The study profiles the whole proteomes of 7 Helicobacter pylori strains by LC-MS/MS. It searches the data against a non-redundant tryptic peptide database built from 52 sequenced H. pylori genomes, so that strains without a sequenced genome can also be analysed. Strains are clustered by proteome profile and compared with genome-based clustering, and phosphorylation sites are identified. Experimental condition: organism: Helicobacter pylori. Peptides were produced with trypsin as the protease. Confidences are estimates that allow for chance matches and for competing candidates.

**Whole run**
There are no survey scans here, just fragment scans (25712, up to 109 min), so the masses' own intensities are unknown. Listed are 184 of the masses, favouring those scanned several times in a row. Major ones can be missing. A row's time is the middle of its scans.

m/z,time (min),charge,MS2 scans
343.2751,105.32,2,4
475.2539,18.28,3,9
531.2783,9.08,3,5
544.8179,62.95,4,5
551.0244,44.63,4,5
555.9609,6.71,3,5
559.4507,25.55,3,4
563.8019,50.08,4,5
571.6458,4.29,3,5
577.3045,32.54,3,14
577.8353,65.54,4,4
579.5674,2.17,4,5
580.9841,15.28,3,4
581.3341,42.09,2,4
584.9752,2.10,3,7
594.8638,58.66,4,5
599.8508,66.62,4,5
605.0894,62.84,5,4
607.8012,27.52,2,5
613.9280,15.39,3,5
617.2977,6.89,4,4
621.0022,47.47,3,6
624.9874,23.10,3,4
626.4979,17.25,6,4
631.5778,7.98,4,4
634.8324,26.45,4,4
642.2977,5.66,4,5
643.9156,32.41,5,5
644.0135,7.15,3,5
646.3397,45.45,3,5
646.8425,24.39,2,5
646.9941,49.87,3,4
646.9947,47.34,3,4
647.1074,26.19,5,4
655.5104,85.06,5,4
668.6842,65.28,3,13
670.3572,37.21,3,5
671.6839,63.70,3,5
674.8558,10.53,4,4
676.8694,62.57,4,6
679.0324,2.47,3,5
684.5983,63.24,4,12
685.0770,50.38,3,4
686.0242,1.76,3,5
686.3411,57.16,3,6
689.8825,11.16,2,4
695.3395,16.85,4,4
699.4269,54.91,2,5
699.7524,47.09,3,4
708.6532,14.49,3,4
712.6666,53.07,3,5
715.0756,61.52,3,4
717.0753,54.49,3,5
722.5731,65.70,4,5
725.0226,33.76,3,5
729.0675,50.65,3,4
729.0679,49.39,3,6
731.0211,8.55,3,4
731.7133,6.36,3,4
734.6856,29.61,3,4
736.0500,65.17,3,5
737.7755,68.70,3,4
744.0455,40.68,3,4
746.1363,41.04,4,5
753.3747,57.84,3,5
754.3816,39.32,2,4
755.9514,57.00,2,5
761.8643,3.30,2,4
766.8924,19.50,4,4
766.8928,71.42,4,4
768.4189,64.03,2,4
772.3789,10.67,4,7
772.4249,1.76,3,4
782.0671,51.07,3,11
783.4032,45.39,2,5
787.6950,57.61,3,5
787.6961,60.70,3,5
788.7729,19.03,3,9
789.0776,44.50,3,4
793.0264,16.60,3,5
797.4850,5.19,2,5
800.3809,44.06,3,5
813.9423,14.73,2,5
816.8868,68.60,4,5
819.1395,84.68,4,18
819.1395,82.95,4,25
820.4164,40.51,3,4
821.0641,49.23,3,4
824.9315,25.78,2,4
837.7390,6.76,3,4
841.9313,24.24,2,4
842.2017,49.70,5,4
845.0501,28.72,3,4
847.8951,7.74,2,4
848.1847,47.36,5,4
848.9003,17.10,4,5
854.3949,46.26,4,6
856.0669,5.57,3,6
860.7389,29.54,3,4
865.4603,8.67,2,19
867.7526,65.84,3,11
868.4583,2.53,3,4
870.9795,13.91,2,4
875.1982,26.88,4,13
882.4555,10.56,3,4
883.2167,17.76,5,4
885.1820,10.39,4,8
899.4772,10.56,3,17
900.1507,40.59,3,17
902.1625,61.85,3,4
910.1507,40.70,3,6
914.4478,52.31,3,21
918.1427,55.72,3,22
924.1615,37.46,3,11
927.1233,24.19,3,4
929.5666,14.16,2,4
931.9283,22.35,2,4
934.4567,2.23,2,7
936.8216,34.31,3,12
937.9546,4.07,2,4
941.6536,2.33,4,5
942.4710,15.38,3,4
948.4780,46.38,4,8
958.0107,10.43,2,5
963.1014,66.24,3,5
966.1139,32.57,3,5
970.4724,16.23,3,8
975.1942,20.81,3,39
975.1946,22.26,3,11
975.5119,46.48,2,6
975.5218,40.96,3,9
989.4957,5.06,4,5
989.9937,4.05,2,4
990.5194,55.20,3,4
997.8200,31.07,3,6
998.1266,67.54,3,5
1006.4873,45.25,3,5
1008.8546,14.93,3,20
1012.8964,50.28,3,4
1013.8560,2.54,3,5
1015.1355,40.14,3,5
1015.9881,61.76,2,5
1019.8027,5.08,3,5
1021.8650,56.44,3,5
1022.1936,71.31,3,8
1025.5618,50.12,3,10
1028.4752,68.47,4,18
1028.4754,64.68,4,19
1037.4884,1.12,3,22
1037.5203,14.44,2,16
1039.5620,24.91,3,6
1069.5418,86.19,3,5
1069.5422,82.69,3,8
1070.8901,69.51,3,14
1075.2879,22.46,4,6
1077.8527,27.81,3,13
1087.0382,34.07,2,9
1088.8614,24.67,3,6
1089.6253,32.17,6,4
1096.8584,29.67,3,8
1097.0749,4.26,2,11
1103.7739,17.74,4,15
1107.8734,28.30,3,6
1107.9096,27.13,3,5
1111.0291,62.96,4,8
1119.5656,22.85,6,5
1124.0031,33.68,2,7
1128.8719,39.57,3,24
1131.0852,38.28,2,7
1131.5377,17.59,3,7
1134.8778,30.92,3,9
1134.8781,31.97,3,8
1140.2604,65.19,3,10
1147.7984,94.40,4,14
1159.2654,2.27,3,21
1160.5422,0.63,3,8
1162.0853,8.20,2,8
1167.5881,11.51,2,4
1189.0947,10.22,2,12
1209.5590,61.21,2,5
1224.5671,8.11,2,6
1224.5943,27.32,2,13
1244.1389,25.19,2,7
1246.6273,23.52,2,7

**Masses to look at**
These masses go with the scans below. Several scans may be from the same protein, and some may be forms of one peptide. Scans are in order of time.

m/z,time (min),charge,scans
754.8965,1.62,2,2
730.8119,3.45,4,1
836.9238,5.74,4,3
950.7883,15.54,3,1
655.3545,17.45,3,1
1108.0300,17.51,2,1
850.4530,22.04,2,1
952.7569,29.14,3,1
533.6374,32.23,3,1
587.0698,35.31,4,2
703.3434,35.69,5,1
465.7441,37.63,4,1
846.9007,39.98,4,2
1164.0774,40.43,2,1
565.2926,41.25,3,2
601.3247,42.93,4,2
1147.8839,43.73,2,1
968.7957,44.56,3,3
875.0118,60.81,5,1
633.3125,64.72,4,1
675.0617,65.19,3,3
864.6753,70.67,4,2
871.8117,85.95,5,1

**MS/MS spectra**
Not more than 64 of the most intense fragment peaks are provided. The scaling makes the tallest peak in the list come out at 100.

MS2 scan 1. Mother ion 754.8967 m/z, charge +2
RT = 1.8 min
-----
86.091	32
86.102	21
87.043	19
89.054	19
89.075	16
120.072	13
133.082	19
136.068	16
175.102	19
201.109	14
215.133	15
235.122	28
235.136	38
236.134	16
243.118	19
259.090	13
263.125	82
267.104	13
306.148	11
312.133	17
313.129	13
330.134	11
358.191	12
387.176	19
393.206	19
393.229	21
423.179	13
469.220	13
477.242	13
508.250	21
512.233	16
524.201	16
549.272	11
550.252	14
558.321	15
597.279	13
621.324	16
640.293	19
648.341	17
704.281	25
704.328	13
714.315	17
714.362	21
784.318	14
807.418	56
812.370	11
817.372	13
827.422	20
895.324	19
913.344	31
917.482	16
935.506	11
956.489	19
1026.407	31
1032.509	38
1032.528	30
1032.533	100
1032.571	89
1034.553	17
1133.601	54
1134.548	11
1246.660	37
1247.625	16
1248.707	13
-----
Plausible peptides:
  YVLTPQSVIDAFR - high, 99%
From: Outer membrane protein C (homC, A0A2R4KWD0)
Peak assignments:
mz,ion
393.229,y_3
508.250,y_4
621.324,y_5
807.418,y_7
935.506,y_8
1032.533,y_9
1133.601,y_10
1246.660,y_11
917.482,y_8-H2O
235.136,a_2

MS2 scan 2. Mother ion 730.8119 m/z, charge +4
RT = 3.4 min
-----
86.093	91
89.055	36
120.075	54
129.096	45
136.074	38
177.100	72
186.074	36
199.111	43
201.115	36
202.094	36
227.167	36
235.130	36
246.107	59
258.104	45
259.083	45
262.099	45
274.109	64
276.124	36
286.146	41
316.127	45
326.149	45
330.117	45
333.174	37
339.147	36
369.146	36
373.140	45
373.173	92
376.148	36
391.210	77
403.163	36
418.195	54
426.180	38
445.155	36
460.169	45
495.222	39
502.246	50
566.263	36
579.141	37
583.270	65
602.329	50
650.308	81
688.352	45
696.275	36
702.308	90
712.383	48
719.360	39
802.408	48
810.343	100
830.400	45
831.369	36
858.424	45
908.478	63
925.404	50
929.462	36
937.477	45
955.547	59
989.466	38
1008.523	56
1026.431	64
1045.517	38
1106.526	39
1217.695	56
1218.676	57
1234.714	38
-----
Plausible peptides:
  SWEEAVLNAPFQFSNSSSEC(cam)GSDFPK - fairly high, 90%
From: Outer membrane protein C (homC, A0A2R4KWD0)
Peak assignments:
mz,ion
650.308,y_6
810.343,y_7
1026.431,y_9
274.109,b_2
403.163,b_3
702.308,b_6
929.462,b_8

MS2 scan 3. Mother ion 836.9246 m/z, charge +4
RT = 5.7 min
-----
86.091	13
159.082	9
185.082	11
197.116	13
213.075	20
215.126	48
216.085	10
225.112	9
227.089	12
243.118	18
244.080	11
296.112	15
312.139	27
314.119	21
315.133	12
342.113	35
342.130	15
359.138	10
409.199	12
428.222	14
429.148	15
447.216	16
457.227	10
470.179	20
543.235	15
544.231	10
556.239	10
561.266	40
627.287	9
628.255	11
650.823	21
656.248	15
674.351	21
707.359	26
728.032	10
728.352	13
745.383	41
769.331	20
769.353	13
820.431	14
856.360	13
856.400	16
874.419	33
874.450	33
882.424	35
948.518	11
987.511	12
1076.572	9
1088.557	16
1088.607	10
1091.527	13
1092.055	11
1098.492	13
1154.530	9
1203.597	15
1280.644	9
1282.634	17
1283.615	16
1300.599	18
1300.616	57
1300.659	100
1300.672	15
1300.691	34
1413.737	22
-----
Plausible peptides: unidentified

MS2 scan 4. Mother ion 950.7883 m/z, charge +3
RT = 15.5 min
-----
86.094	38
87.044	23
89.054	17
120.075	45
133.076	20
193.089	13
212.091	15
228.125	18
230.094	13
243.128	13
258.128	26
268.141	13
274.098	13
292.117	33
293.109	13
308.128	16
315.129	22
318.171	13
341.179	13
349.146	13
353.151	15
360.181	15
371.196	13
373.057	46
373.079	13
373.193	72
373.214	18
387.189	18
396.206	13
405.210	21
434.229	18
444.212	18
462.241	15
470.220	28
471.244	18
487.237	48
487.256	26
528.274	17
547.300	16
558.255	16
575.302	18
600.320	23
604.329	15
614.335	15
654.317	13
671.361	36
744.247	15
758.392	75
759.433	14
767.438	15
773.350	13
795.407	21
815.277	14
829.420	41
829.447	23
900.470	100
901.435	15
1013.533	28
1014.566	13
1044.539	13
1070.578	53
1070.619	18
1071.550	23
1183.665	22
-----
Plausible peptides:
  SGFLGLGYELDDNDGNLGIAASALNPEK - high, 99%
From: Outer membrane protein C (homC, A0A2R4KWD0)
Peak assignments:
mz,ion
373.214,y_3
487.256,y_4
600.320,y_5
671.361,y_6
758.392,y_7
829.447,y_8
900.470,y_9
1013.533,y_10
1070.578,y_11
1183.665,y_12
292.117,b_3
405.210,b_4
462.241,b_5
575.302,b_6
795.407,b_8
470.220,y_4-NH3
654.317,y_6-NH3
371.196,y_7-NH3++
387.189,b_4-H2O
444.212,b_5-H2O
614.335,b_7-H2O
243.128,internal EL
293.109,internal YE
86.094,Imm-L/I

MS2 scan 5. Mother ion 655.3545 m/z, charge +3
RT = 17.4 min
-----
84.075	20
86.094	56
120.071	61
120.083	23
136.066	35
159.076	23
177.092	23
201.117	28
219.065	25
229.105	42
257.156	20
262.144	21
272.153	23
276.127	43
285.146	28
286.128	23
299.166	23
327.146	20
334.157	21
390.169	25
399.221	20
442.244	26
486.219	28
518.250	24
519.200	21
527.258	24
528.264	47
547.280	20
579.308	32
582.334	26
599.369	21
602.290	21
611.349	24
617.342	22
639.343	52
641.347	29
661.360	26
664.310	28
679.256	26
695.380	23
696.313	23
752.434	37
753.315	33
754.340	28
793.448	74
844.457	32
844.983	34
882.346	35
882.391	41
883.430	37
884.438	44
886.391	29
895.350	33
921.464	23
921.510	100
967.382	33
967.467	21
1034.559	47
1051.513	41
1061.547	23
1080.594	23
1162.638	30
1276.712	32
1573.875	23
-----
Plausible peptides:
  FQDALINQIQTIFEKR - high, 99%
From: Neuraminyllactose-binding hemagglutinin (BB468_07300, A0AB36S200)
Peak assignments:
mz,ion
579.308,y_4
793.448,y_6
921.510,y_7
1034.559,y_8
1162.638,y_9
1276.712,y_10
695.380,y_11++
1573.875,y_13
844.983,y_14++
276.127,b_2
86.094,Imm-L/I
120.083,Imm-F

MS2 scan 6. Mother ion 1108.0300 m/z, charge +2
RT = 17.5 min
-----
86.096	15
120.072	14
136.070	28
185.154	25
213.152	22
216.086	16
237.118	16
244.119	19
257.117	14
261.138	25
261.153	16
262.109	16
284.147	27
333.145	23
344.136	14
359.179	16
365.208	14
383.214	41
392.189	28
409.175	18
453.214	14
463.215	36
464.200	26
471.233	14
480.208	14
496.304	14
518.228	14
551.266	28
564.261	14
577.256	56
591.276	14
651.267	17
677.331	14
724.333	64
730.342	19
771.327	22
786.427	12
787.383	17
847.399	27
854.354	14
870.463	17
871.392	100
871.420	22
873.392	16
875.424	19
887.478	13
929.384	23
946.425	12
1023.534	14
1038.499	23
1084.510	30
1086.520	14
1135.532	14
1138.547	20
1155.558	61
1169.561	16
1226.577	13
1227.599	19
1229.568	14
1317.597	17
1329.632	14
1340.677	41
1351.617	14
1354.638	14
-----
Plausible peptides:
  QQQLTYLNAANVFFNAMNK - high, 99%
From: Adhesin (alpA, A0PAQ8)
Peak assignments:
mz,ion
261.153,y_2
392.189,y_3
463.215,y_4
577.256,y_5
724.333,y_6
871.420,y_7
1084.510,y_9
1155.558,y_10
1226.577,y_11
1340.677,y_12
257.117,b_2
875.424,b_7
244.119,y_2-NH3
854.354,y_7-NH3
1138.547,y_10-NH3
1227.599,b_11-H2O
333.145,internal FNA
409.175,internal FFN
86.096,Imm-L/I

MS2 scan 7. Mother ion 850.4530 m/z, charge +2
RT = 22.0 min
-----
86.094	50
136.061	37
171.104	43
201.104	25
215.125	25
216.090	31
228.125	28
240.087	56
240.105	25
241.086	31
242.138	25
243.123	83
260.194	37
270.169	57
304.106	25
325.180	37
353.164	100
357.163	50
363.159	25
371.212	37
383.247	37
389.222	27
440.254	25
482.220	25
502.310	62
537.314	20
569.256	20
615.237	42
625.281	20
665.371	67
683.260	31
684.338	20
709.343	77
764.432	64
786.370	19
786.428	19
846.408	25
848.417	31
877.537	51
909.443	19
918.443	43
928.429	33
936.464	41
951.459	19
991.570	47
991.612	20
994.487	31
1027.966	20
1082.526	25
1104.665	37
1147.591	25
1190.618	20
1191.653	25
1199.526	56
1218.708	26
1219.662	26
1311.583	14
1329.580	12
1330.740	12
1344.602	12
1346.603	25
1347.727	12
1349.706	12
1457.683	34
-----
Plausible peptides:
  (pyro)-QQLENLNIVYLELK - high, 99%
From: CfrBI family restriction endonuclease (RGC63_03795, A0AAW8XCH7)
Peak assignments:
mz,ion
260.194,y_2
389.222,y_3
502.310,y_4
665.371,y_5
764.432,y_6
877.537,y_7
991.570,y_8
1104.665,y_9
1218.708,y_10
1347.727,y_11
240.105,b_2
353.164,b_3
482.220,b_4
709.343,b_6
936.464,b_8
371.212,y_3-H2O
1330.740,y_11-NH3
786.428,y_13-NH3++
918.443,b_8-H2O
325.180,a_3
86.094,Imm-L/I

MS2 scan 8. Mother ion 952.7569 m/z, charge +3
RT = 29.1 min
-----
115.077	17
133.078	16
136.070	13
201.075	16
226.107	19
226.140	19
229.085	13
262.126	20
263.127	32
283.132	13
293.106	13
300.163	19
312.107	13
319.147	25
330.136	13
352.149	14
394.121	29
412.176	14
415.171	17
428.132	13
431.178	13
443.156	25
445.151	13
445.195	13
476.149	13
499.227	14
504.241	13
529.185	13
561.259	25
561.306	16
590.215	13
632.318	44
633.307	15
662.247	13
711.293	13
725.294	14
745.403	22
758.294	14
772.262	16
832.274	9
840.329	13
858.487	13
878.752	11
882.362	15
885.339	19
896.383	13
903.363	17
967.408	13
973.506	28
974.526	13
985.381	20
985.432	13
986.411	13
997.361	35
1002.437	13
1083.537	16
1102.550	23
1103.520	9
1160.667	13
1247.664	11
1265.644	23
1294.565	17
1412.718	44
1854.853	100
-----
Plausible peptides:
  NNTDSEIEVPQGC(cam)FYEDILALEGDK - high, 99%
From: site-specific DNA-methyltransferase (adenine-specific) (HGK51_07420, A0ABD7CEG4)
Peak assignments:
mz,ion
319.147,y_3
561.306,y_5
632.318,y_6
745.403,y_7
858.487,y_8
973.506,y_9
1102.550,y_10
1265.644,y_11
633.307,y_11++
1412.718,y_12
1854.853,y_16
229.085,b_2
330.136,b_3
445.151,b_4
903.363,b_8
1002.437,b_9
431.178,y_4-NH3
428.132,b_4-NH3
885.339,b_8-H2O
985.432,b_9-NH3
445.195,internal DSEI

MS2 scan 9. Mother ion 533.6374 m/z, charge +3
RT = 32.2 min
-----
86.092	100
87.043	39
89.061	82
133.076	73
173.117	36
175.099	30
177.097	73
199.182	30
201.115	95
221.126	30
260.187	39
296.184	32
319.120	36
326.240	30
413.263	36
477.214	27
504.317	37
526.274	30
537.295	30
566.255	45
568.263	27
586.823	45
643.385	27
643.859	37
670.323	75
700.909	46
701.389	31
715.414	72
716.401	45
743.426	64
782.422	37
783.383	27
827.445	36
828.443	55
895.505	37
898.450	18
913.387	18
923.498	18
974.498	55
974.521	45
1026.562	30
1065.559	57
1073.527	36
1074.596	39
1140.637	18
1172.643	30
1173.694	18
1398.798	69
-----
Plausible peptides:
  LSLIVVFH(cam)EIMLK - low, 60%
  LSLIVVFHE(cam)IMLK - very low, 10%
  none of these - very low, 30%
The site of the modification is ambiguous.
From: Uncharacterized protein (HPKE_11170, A0A7G1HNH2), if the peptide is right
Peak assignments for the leading candidate:
mz,ion
260.187,y_2
504.317,y_4
827.445,y_6
974.521,y_7
537.295,y_8++
1172.643,y_9
586.823,y_9++
643.385,y_10++
1398.798,y_11
743.426,y_12++
326.240,internal LIV

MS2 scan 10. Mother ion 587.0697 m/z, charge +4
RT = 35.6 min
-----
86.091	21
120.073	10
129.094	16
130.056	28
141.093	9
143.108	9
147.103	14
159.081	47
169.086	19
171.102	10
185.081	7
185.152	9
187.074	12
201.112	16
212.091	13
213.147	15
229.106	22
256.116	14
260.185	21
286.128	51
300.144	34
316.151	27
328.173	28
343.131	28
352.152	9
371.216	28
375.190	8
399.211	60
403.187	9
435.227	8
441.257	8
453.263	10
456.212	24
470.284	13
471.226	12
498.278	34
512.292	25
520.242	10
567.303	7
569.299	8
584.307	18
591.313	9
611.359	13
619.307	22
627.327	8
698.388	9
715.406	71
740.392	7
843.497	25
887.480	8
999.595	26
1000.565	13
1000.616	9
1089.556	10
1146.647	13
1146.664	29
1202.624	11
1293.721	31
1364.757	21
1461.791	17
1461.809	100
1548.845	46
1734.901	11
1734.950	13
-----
Plausible peptides:
  VADLVLWSPAFFGVKPNMIIK - high, 99%
From: Urease subunit beta (ureB, P69996)
Peak assignments:
mz,ion
260.185,y_2
715.406,y_6
843.497,y_7
999.595,y_9
1146.664,y_10
1293.721,y_11
1364.757,y_12
1461.809,y_13
1548.845,y_14
1734.950,y_15
286.128,b_3
399.211,b_4
498.278,b_5
611.359,b_6
698.388,y_6-NH3
470.284,a_5
403.187,internal SPAF
471.226,internal KPNM
520.242,internal PAFFG
569.299,internal PNMII
619.307,internal PAFFGV

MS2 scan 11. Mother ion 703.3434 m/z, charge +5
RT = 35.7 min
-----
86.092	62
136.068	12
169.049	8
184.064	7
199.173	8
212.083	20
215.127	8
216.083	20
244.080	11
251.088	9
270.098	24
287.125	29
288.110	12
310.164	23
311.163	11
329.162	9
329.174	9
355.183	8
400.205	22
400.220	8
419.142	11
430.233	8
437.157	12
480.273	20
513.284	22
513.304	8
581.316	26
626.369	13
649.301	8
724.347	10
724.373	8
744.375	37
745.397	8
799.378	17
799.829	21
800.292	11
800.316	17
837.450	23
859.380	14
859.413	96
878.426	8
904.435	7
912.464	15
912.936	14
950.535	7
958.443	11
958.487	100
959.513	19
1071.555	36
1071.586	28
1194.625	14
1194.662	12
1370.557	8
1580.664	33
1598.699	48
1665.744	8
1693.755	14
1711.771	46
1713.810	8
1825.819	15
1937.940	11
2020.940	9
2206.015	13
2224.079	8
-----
Plausible peptides:
  (cam)-EGMSQSNNPSKEELDLIITNALIVDYTGIYK - very low, 30%
  none of these - medium, 70%
From: Urease subunit beta (ureB, P69996), if the peptide is right
Peak assignments:
mz,ion
310.164,y_2
480.273,y_4
581.316,y_5
744.375,y_6
859.413,y_7
958.487,y_8
1071.586,y_9
244.080,b_2
287.125,internal TNA
311.163,internal ITN-H2O
329.174,internal ITN
400.205,internal ITNA
437.157,internal DYTG
86.092,Imm-L/I

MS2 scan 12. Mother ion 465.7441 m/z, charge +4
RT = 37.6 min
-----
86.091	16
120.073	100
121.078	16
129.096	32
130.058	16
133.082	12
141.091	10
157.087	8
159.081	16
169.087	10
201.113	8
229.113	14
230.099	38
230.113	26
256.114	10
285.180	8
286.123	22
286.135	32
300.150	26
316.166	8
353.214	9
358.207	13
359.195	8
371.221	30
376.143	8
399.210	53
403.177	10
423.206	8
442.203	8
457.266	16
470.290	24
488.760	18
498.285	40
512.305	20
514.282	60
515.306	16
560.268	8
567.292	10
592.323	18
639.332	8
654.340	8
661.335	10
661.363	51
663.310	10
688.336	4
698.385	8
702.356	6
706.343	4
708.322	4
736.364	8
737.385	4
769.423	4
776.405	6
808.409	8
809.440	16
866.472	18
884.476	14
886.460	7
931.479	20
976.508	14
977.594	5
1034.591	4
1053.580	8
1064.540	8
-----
Compared with scan 10, this peptide measures about 485.30 Da lighter. Shared peaks include that scan's b_3, b_4 and b_5. Moved by the same mass: scan 10's y_9 to 514.282 (y_5 here), y_10 to 661.363 (y_6 here), y_11 to 808.409 (y_7 here), y_13 to 976.508 (y_9 here).
Plausible peptides:
  VADLVLWSPAFFGVKPN - high, 99%
From: Urease subunit beta (ureB, P69996)
Peak assignments:
mz,ion
230.113,y_2
358.207,y_3
457.266,y_4
514.282,y_5
661.363,y_6
808.409,y_7
976.508,y_9
488.760,y_9++
286.135,b_3
399.210,b_4
498.285,b_5
884.476,b_8
866.472,b_8-H2O
1034.591,b_10-H2O
371.221,a_4
470.290,a_5
300.150,internal ADL
316.166,internal PAF
442.203,internal WSPA

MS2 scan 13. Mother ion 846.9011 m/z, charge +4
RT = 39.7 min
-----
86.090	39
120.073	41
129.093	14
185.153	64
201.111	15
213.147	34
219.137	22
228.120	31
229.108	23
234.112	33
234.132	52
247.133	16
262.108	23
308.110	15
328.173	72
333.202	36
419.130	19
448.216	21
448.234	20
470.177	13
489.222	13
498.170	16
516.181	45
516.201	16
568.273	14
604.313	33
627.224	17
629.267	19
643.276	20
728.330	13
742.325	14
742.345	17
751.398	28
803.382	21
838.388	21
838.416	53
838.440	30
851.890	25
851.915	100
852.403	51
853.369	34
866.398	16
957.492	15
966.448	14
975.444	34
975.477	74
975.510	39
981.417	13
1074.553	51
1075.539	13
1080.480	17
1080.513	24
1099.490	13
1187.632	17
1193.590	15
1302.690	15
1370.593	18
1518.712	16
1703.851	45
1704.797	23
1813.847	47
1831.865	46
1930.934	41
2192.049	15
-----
Plausible peptides:
  VIDMSSGYLNLNFVEPSSEDIVHSFGVDVSK - high, 99%
From: Neuraminyllactose-binding hemagglutinin (F7218_05985, A0A7K1P149)
Peak assignments:
mz,ion
333.202,y_3
448.234,y_4
604.313,y_6
751.398,y_7
838.440,y_8
975.477,y_9
1074.553,y_10
1187.632,y_11
1302.690,y_12
1518.712,y_14
803.382,y_15++
851.915,y_16++
568.273,y_16+++
1831.865,y_17
1930.934,y_18
2192.049,y_20
328.173,b_3
853.369,b_8
966.448,b_9
1080.513,b_10
1193.590,b_11
957.492,y_9-H2O
1813.847,y_17-H2O
448.216,internal GYLN
629.267,internal PSSEDI
852.403,y_16++ M+1
1075.539,y_10 M+1

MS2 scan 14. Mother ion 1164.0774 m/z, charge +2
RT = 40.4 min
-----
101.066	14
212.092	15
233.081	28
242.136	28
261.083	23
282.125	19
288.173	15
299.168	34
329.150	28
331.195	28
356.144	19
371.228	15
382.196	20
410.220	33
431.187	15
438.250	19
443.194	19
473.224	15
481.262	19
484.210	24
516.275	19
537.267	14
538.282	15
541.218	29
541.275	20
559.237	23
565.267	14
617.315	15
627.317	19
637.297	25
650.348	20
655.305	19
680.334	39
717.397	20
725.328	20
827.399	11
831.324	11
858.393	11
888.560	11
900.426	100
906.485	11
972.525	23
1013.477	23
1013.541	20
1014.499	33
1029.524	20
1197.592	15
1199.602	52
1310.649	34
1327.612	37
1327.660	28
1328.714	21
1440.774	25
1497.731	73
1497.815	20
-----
Plausible peptides:
  EMLQGLASGIQSVIGYGYEGVR - fairly high, 90%
From: Nucleoside permease (HG562_05745, A0AAE7P5R4)
Peak assignments:
mz,ion
680.334,y_6
900.426,y_8
1013.477,y_9
1199.602,y_11
1327.660,y_12
1440.774,y_13
1497.731,y_14
261.083,b_2
559.237,b_5
1310.649,y_12-NH3
484.210,b_4-H2O
655.305,b_6-NH3
1197.592,b_12-H2O
299.168,internal LQG

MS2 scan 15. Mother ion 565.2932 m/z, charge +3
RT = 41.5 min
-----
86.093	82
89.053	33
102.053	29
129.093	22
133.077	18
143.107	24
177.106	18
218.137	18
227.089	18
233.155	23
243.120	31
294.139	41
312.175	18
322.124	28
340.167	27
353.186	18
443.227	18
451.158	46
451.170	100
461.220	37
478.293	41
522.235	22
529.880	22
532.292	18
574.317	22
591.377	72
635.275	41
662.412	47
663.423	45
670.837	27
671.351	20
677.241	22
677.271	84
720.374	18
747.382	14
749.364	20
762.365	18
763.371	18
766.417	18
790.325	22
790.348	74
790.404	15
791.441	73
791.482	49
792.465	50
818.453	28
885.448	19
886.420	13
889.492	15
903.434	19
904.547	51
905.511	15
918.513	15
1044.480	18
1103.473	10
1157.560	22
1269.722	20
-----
Plausible peptides:
  (cam)-TYEPEILEALFIAK - medium, 70%
  none of these - very low, 30%
From: Pyridoxine 5'-phosphate synthase (pdxJ, Q9ZJ29), if the peptide is right
Peak assignments:
mz,ion
478.293,y_4
591.377,y_5
662.412,y_6
791.441,y_7
904.547,y_8
451.170,b_3
677.271,b_5
790.348,b_6
903.434,b_7
294.139,a_2
762.365,a_6
86.093,Imm-L/I
102.053,Imm-E

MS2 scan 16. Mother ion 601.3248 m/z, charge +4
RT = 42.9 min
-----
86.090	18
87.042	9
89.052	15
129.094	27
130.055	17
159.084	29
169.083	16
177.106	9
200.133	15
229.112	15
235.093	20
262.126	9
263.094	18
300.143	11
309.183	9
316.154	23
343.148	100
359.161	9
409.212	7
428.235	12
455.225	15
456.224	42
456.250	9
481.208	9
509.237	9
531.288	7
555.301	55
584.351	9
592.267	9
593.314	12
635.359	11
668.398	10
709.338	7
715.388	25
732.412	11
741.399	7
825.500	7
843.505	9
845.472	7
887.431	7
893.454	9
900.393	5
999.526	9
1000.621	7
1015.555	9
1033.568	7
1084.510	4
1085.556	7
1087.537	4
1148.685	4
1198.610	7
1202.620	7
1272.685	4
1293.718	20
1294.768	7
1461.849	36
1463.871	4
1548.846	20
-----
Plausible peptides:
  (cam)-VADLVLWSPAFFGVKPNMIIK - low, 40%
  none of these - low, 60%
From: Urease subunit beta (ureB, P69996), if the peptide is right
Peak assignments:
mz,ion
715.388,y_6
843.505,y_7
1293.718,y_11
1461.849,y_13
1548.846,y_14
343.148,b_3
456.250,b_4
555.301,b_5
668.398,b_6
1015.555,b_18++
200.133,a_2
456.224,internal PNMI

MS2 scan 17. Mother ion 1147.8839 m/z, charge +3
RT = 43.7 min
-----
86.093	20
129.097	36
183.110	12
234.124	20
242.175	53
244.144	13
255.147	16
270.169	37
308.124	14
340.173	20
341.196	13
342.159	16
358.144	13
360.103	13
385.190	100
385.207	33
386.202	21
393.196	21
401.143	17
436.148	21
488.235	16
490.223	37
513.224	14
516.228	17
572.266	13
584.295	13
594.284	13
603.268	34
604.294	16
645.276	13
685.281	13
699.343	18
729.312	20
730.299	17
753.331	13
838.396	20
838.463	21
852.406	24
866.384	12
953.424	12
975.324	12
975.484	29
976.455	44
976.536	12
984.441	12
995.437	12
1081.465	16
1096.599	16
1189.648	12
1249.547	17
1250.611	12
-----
Plausible peptides:
  (cam)-VIDMSSGYLNLNFVEPSSEDIVHSFGVDVSK - very low, 35%
  none of these - medium, 65%
From: Neuraminyllactose-binding hemagglutinin (F7218_05985, A0A7K1P149), if the peptide is right
Peak assignments:
mz,ion
838.463,y_8
975.484,y_9
488.235,y_9++
385.207,b_3
603.268,b_5
1250.611,b_11
729.312,b_7-H2O

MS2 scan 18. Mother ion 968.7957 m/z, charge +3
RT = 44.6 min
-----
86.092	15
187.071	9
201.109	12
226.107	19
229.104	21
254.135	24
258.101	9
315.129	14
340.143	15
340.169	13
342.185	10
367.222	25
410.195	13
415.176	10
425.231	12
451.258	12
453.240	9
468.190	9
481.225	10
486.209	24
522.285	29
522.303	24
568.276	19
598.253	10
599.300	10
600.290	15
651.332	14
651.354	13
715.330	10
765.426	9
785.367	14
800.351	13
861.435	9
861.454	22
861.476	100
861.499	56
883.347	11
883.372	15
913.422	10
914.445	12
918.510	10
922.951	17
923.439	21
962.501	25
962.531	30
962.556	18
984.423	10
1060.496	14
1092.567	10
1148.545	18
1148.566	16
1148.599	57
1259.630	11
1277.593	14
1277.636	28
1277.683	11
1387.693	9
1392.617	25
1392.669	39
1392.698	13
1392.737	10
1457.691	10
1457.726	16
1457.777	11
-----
Plausible peptides:
  IDIEGAWQFPQGGIDEGETPLEALYR - fairly high, 90%
From: RNA pyrophosphohydrolase (nudA, A0A1V3A6I6)
Peak assignments:
mz,ion
451.258,y_3
522.303,y_4
651.354,y_5
861.476,y_7
962.531,y_8
1148.599,y_10
1277.636,y_11
1392.669,y_12
922.951,y_17++
599.300,b_6
785.367,b_7
913.422,b_8
1060.496,b_9
1259.630,y_11-H2O
914.445,y_17-NH3++
1387.693,y_25-NH3++
453.240,b_4-H2O
415.176,internal DIEG
568.276,internal PQGGID
923.439,y_17++ M+1

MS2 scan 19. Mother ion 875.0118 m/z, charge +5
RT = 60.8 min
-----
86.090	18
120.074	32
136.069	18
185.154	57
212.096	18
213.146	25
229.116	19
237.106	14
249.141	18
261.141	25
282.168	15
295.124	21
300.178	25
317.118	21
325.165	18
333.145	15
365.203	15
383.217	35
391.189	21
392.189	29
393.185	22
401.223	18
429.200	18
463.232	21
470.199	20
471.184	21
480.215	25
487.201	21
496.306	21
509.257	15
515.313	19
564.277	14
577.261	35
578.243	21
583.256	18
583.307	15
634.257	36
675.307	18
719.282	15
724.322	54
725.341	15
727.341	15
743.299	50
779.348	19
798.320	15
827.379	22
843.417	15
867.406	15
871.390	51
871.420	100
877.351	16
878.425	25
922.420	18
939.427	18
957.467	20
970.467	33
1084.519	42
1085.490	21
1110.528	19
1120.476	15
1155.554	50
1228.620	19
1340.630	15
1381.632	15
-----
Compared with scan 6, the neutral mass is about 2155.98 Da heavier. The peaks in common include that scan's y_3, y_5, y_6, y_7, y_9 and y_10.
Plausible peptides:
  VLSTIGSQTNYGTNTNFPNM(ox)QQQLTYLNAANVFFNAMNK - fairly high, 90%
From: Adhesin (alpA, A0PAQ8)
Peak assignments:
mz,ion
392.189,y_3
463.232,y_4
577.261,y_5
724.322,y_6
871.420,y_7
970.467,y_8
1084.519,y_9
1155.554,y_10
1340.630,y_12
727.341,y_13++
300.178,b_3
401.223,b_4
282.168,b_3-H2O
383.217,b_4-H2O
496.306,b_5-H2O
391.189,internal YLN
480.215,internal FFNA
743.299,internal PNM(ox)QQQ

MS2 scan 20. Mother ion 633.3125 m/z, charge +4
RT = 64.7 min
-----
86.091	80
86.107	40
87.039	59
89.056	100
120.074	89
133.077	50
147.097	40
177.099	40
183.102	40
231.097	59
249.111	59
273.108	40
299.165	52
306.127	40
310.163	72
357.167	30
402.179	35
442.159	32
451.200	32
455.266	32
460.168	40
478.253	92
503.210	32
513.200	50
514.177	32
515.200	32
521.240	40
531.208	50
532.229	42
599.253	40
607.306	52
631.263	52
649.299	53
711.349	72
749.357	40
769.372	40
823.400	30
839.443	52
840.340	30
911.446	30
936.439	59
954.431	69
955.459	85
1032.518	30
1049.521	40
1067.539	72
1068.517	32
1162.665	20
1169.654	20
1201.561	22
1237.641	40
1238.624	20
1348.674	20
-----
Plausible peptides:
  EFNSAVFTGLVQGIIDQSQSVYK - low, 60%
  none of these - low, 40%
From: a variant or close relative of Adhesin (alpA, A0PAQ8), if the peptide is right
Peak assignments:
mz,ion
711.349,y_6
839.443,y_7
954.431,y_8
1067.539,y_9
1237.641,y_11
478.253,y_4-H2O
607.306,y_5-NH3
1348.674,y_12-NH3
460.168,b_4-H2O
531.208,b_5-H2O
631.263,b_6-NH3
936.439,b_9-NH3
1049.521,b_10-NH3
1238.624,y_11 M+1

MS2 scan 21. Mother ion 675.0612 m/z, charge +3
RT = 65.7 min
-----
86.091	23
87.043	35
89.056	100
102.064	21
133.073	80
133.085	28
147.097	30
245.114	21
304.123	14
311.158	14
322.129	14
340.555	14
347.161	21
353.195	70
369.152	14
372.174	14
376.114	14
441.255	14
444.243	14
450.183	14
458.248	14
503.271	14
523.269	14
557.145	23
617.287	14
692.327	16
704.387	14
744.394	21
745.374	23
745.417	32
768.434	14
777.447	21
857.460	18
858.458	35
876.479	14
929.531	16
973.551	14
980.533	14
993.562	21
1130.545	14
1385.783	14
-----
Plausible peptides: no peptide assigned

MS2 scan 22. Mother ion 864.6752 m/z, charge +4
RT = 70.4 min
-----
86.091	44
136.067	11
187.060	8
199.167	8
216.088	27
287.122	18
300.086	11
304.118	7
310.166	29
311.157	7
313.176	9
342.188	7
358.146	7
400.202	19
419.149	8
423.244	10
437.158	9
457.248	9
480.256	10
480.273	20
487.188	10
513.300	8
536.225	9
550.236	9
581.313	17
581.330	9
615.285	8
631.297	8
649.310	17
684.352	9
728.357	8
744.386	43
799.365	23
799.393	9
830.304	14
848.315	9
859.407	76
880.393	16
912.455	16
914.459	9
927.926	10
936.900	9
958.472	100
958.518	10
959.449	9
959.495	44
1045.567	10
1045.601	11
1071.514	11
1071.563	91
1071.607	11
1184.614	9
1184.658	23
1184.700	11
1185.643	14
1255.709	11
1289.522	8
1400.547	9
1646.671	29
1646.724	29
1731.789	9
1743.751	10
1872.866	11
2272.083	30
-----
Plausible peptides:
  EGMSQSNNPSKEELDLIITNALIVDYTGIYK - high, 99%
From: Urease subunit beta (ureB, P69996)
Peak assignments:
mz,ion
310.166,y_2
423.244,y_3
480.273,y_4
581.330,y_5
744.386,y_6
859.407,y_7
958.472,y_8
1071.563,y_9
1184.658,y_10
1255.709,y_11
848.315,b_8
1289.522,b_12
1646.671,b_15
880.393,b_16++
1872.866,b_17
936.900,b_17++
2272.083,b_21
830.304,b_8-H2O
1400.547,b_13-H2O
927.926,b_17-H2O++
1184.614,b_22-NH3++
1646.724,b_30-NH3++
437.158,internal DYTG
684.352,internal PSKEEL
1185.643,y_10 M+1

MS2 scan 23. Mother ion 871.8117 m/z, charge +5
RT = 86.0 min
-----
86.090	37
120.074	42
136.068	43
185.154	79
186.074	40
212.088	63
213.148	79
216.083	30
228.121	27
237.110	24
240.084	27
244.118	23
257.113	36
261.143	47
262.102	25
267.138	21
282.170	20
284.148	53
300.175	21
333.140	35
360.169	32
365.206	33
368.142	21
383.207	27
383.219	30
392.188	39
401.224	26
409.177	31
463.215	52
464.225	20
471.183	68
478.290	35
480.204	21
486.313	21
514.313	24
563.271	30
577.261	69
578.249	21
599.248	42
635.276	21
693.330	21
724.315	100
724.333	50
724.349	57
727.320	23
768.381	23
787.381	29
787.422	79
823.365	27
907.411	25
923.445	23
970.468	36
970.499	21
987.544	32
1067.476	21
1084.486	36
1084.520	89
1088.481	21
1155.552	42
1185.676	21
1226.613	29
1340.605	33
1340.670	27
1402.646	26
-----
Against scan 19, the neutral mass is about 16.00 Da lighter. The peaks in common include scan 19's b_4, y_3, y_5, y_8, y_9 and y_10.
Plausible peptides:
  VLSTIGSQTNYGTNTNFPNMQQQLTYLNAANVFFNAMNK - fairly high, 90%
From: Adhesin (alpA, A0PAQ8)
Peak assignments:
mz,ion
261.143,y_2
392.188,y_3
463.215,y_4
577.261,y_5
724.349,y_6
970.468,y_8
1084.520,y_9
1155.552,y_10
1226.613,y_11
1340.670,y_12
401.224,b_4
514.313,b_5
244.118,y_2-NH3
1067.476,y_9-NH3
907.411,y_16-NH3++
282.170,b_3-H2O
383.219,b_4-H2O
409.177,internal FFN
599.248,internal PNMQQ
464.225,y_4 M+1

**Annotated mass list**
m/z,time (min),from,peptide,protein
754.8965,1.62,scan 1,YVLTPQSVIDAFR,homC
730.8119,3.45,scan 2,SWEEAVLNAPFQFSNSSSEC(cam)GSDFPK,homC
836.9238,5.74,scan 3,unlabelled,-
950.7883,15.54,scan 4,SGFLGLGYELDDNDGNLGIAASALNPEK,homC
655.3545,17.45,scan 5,FQDALINQIQTIFEKR,Neuraminyllactose-binding hemagglutinin (A0AB36S200)
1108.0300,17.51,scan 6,QQQLTYLNAANVFFNAMNK,alpA
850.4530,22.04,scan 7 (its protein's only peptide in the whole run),(pyro)-QQLENLNIVYLELK,CfrBI family restriction endonuclease (A0AAW8XCH7) (rests on one peptide)
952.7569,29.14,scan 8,NNTDSEIEVPQGC(cam)FYEDILALEGDK,site-specific DNA-methyltransferase (adenine-specific) (A0ABD7CEG4)
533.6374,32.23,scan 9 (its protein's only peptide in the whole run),LSLIVVFH(cam)EIMLK (uncertain),"Uncharacterized protein (A0A7G1HNH2), if the peptide is right (rests on one peptide)"
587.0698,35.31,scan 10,VADLVLWSPAFFGVKPNMIIK,ureB
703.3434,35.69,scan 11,(cam)-EGMSQSNNPSKEELDLIITNALIVDYTGIYK (only a guess),"ureB, if the peptide is right"
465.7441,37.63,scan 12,VADLVLWSPAFFGVKPN,ureB
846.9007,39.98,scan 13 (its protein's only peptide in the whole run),VIDMSSGYLNLNFVEPSSEDIVHSFGVDVSK,Neuraminyllactose-binding hemagglutinin (A0A7K1P149) (rests on one peptide)
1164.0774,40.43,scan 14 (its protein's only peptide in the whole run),EMLQGLASGIQSVIGYGYEGVR,Nucleoside permease (A0AAE7P5R4) (rests on one peptide)
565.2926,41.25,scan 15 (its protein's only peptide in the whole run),(cam)-TYEPEILEALFIAK (uncertain),"pdxJ, if the peptide is right (rests on one peptide)"
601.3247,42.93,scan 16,(cam)-VADLVLWSPAFFGVKPNMIIK (only a guess),"ureB, if the peptide is right"
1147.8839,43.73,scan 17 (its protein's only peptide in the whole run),(cam)-VIDMSSGYLNLNFVEPSSEDIVHSFGVDVSK (only a guess),"Neuraminyllactose-binding hemagglutinin (A0A7K1P149), if the peptide is right (rests on one peptide)"
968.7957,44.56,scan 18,IDIEGAWQFPQGGIDEGETPLEALYR,nudA
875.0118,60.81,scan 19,VLSTIGSQTNYGTNTNFPNM(ox)QQQLTYLNAANVFFNAMNK,alpA
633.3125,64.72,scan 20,EFNSAVFTGLVQGIIDQSQSVYK (uncertain),"a variant or close relative of alpA, if the peptide is right"
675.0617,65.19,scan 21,unlabelled,-
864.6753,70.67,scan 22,EGMSQSNNPSKEELDLIITNALIVDYTGIYK,ureB
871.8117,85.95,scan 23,VLSTIGSQTNYGTNTNFPNMQQQLTYLNAANVFFNAMNK,alpA

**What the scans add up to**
- Scans 1, 2 and 4: 3 peptides of Outer membrane protein C (homC, A0A2R4KWD0). These scans cover residues 269-294, 311-323 and 335-362 of its 705 residues.
- Scans 6, 19 and 23: 2 peptides of Adhesin (alpA, A0PAQ8). These scans cover residues 148-186 of its 517 residues. Scan 20 may belong here too.
- Scans 10, 12 and 22: 3 peptides of Urease subunit beta (ureB, P69996). These scans cover residues 53-83 and 431-451 of its 569 residues. Scans 11 and 16 may belong here too.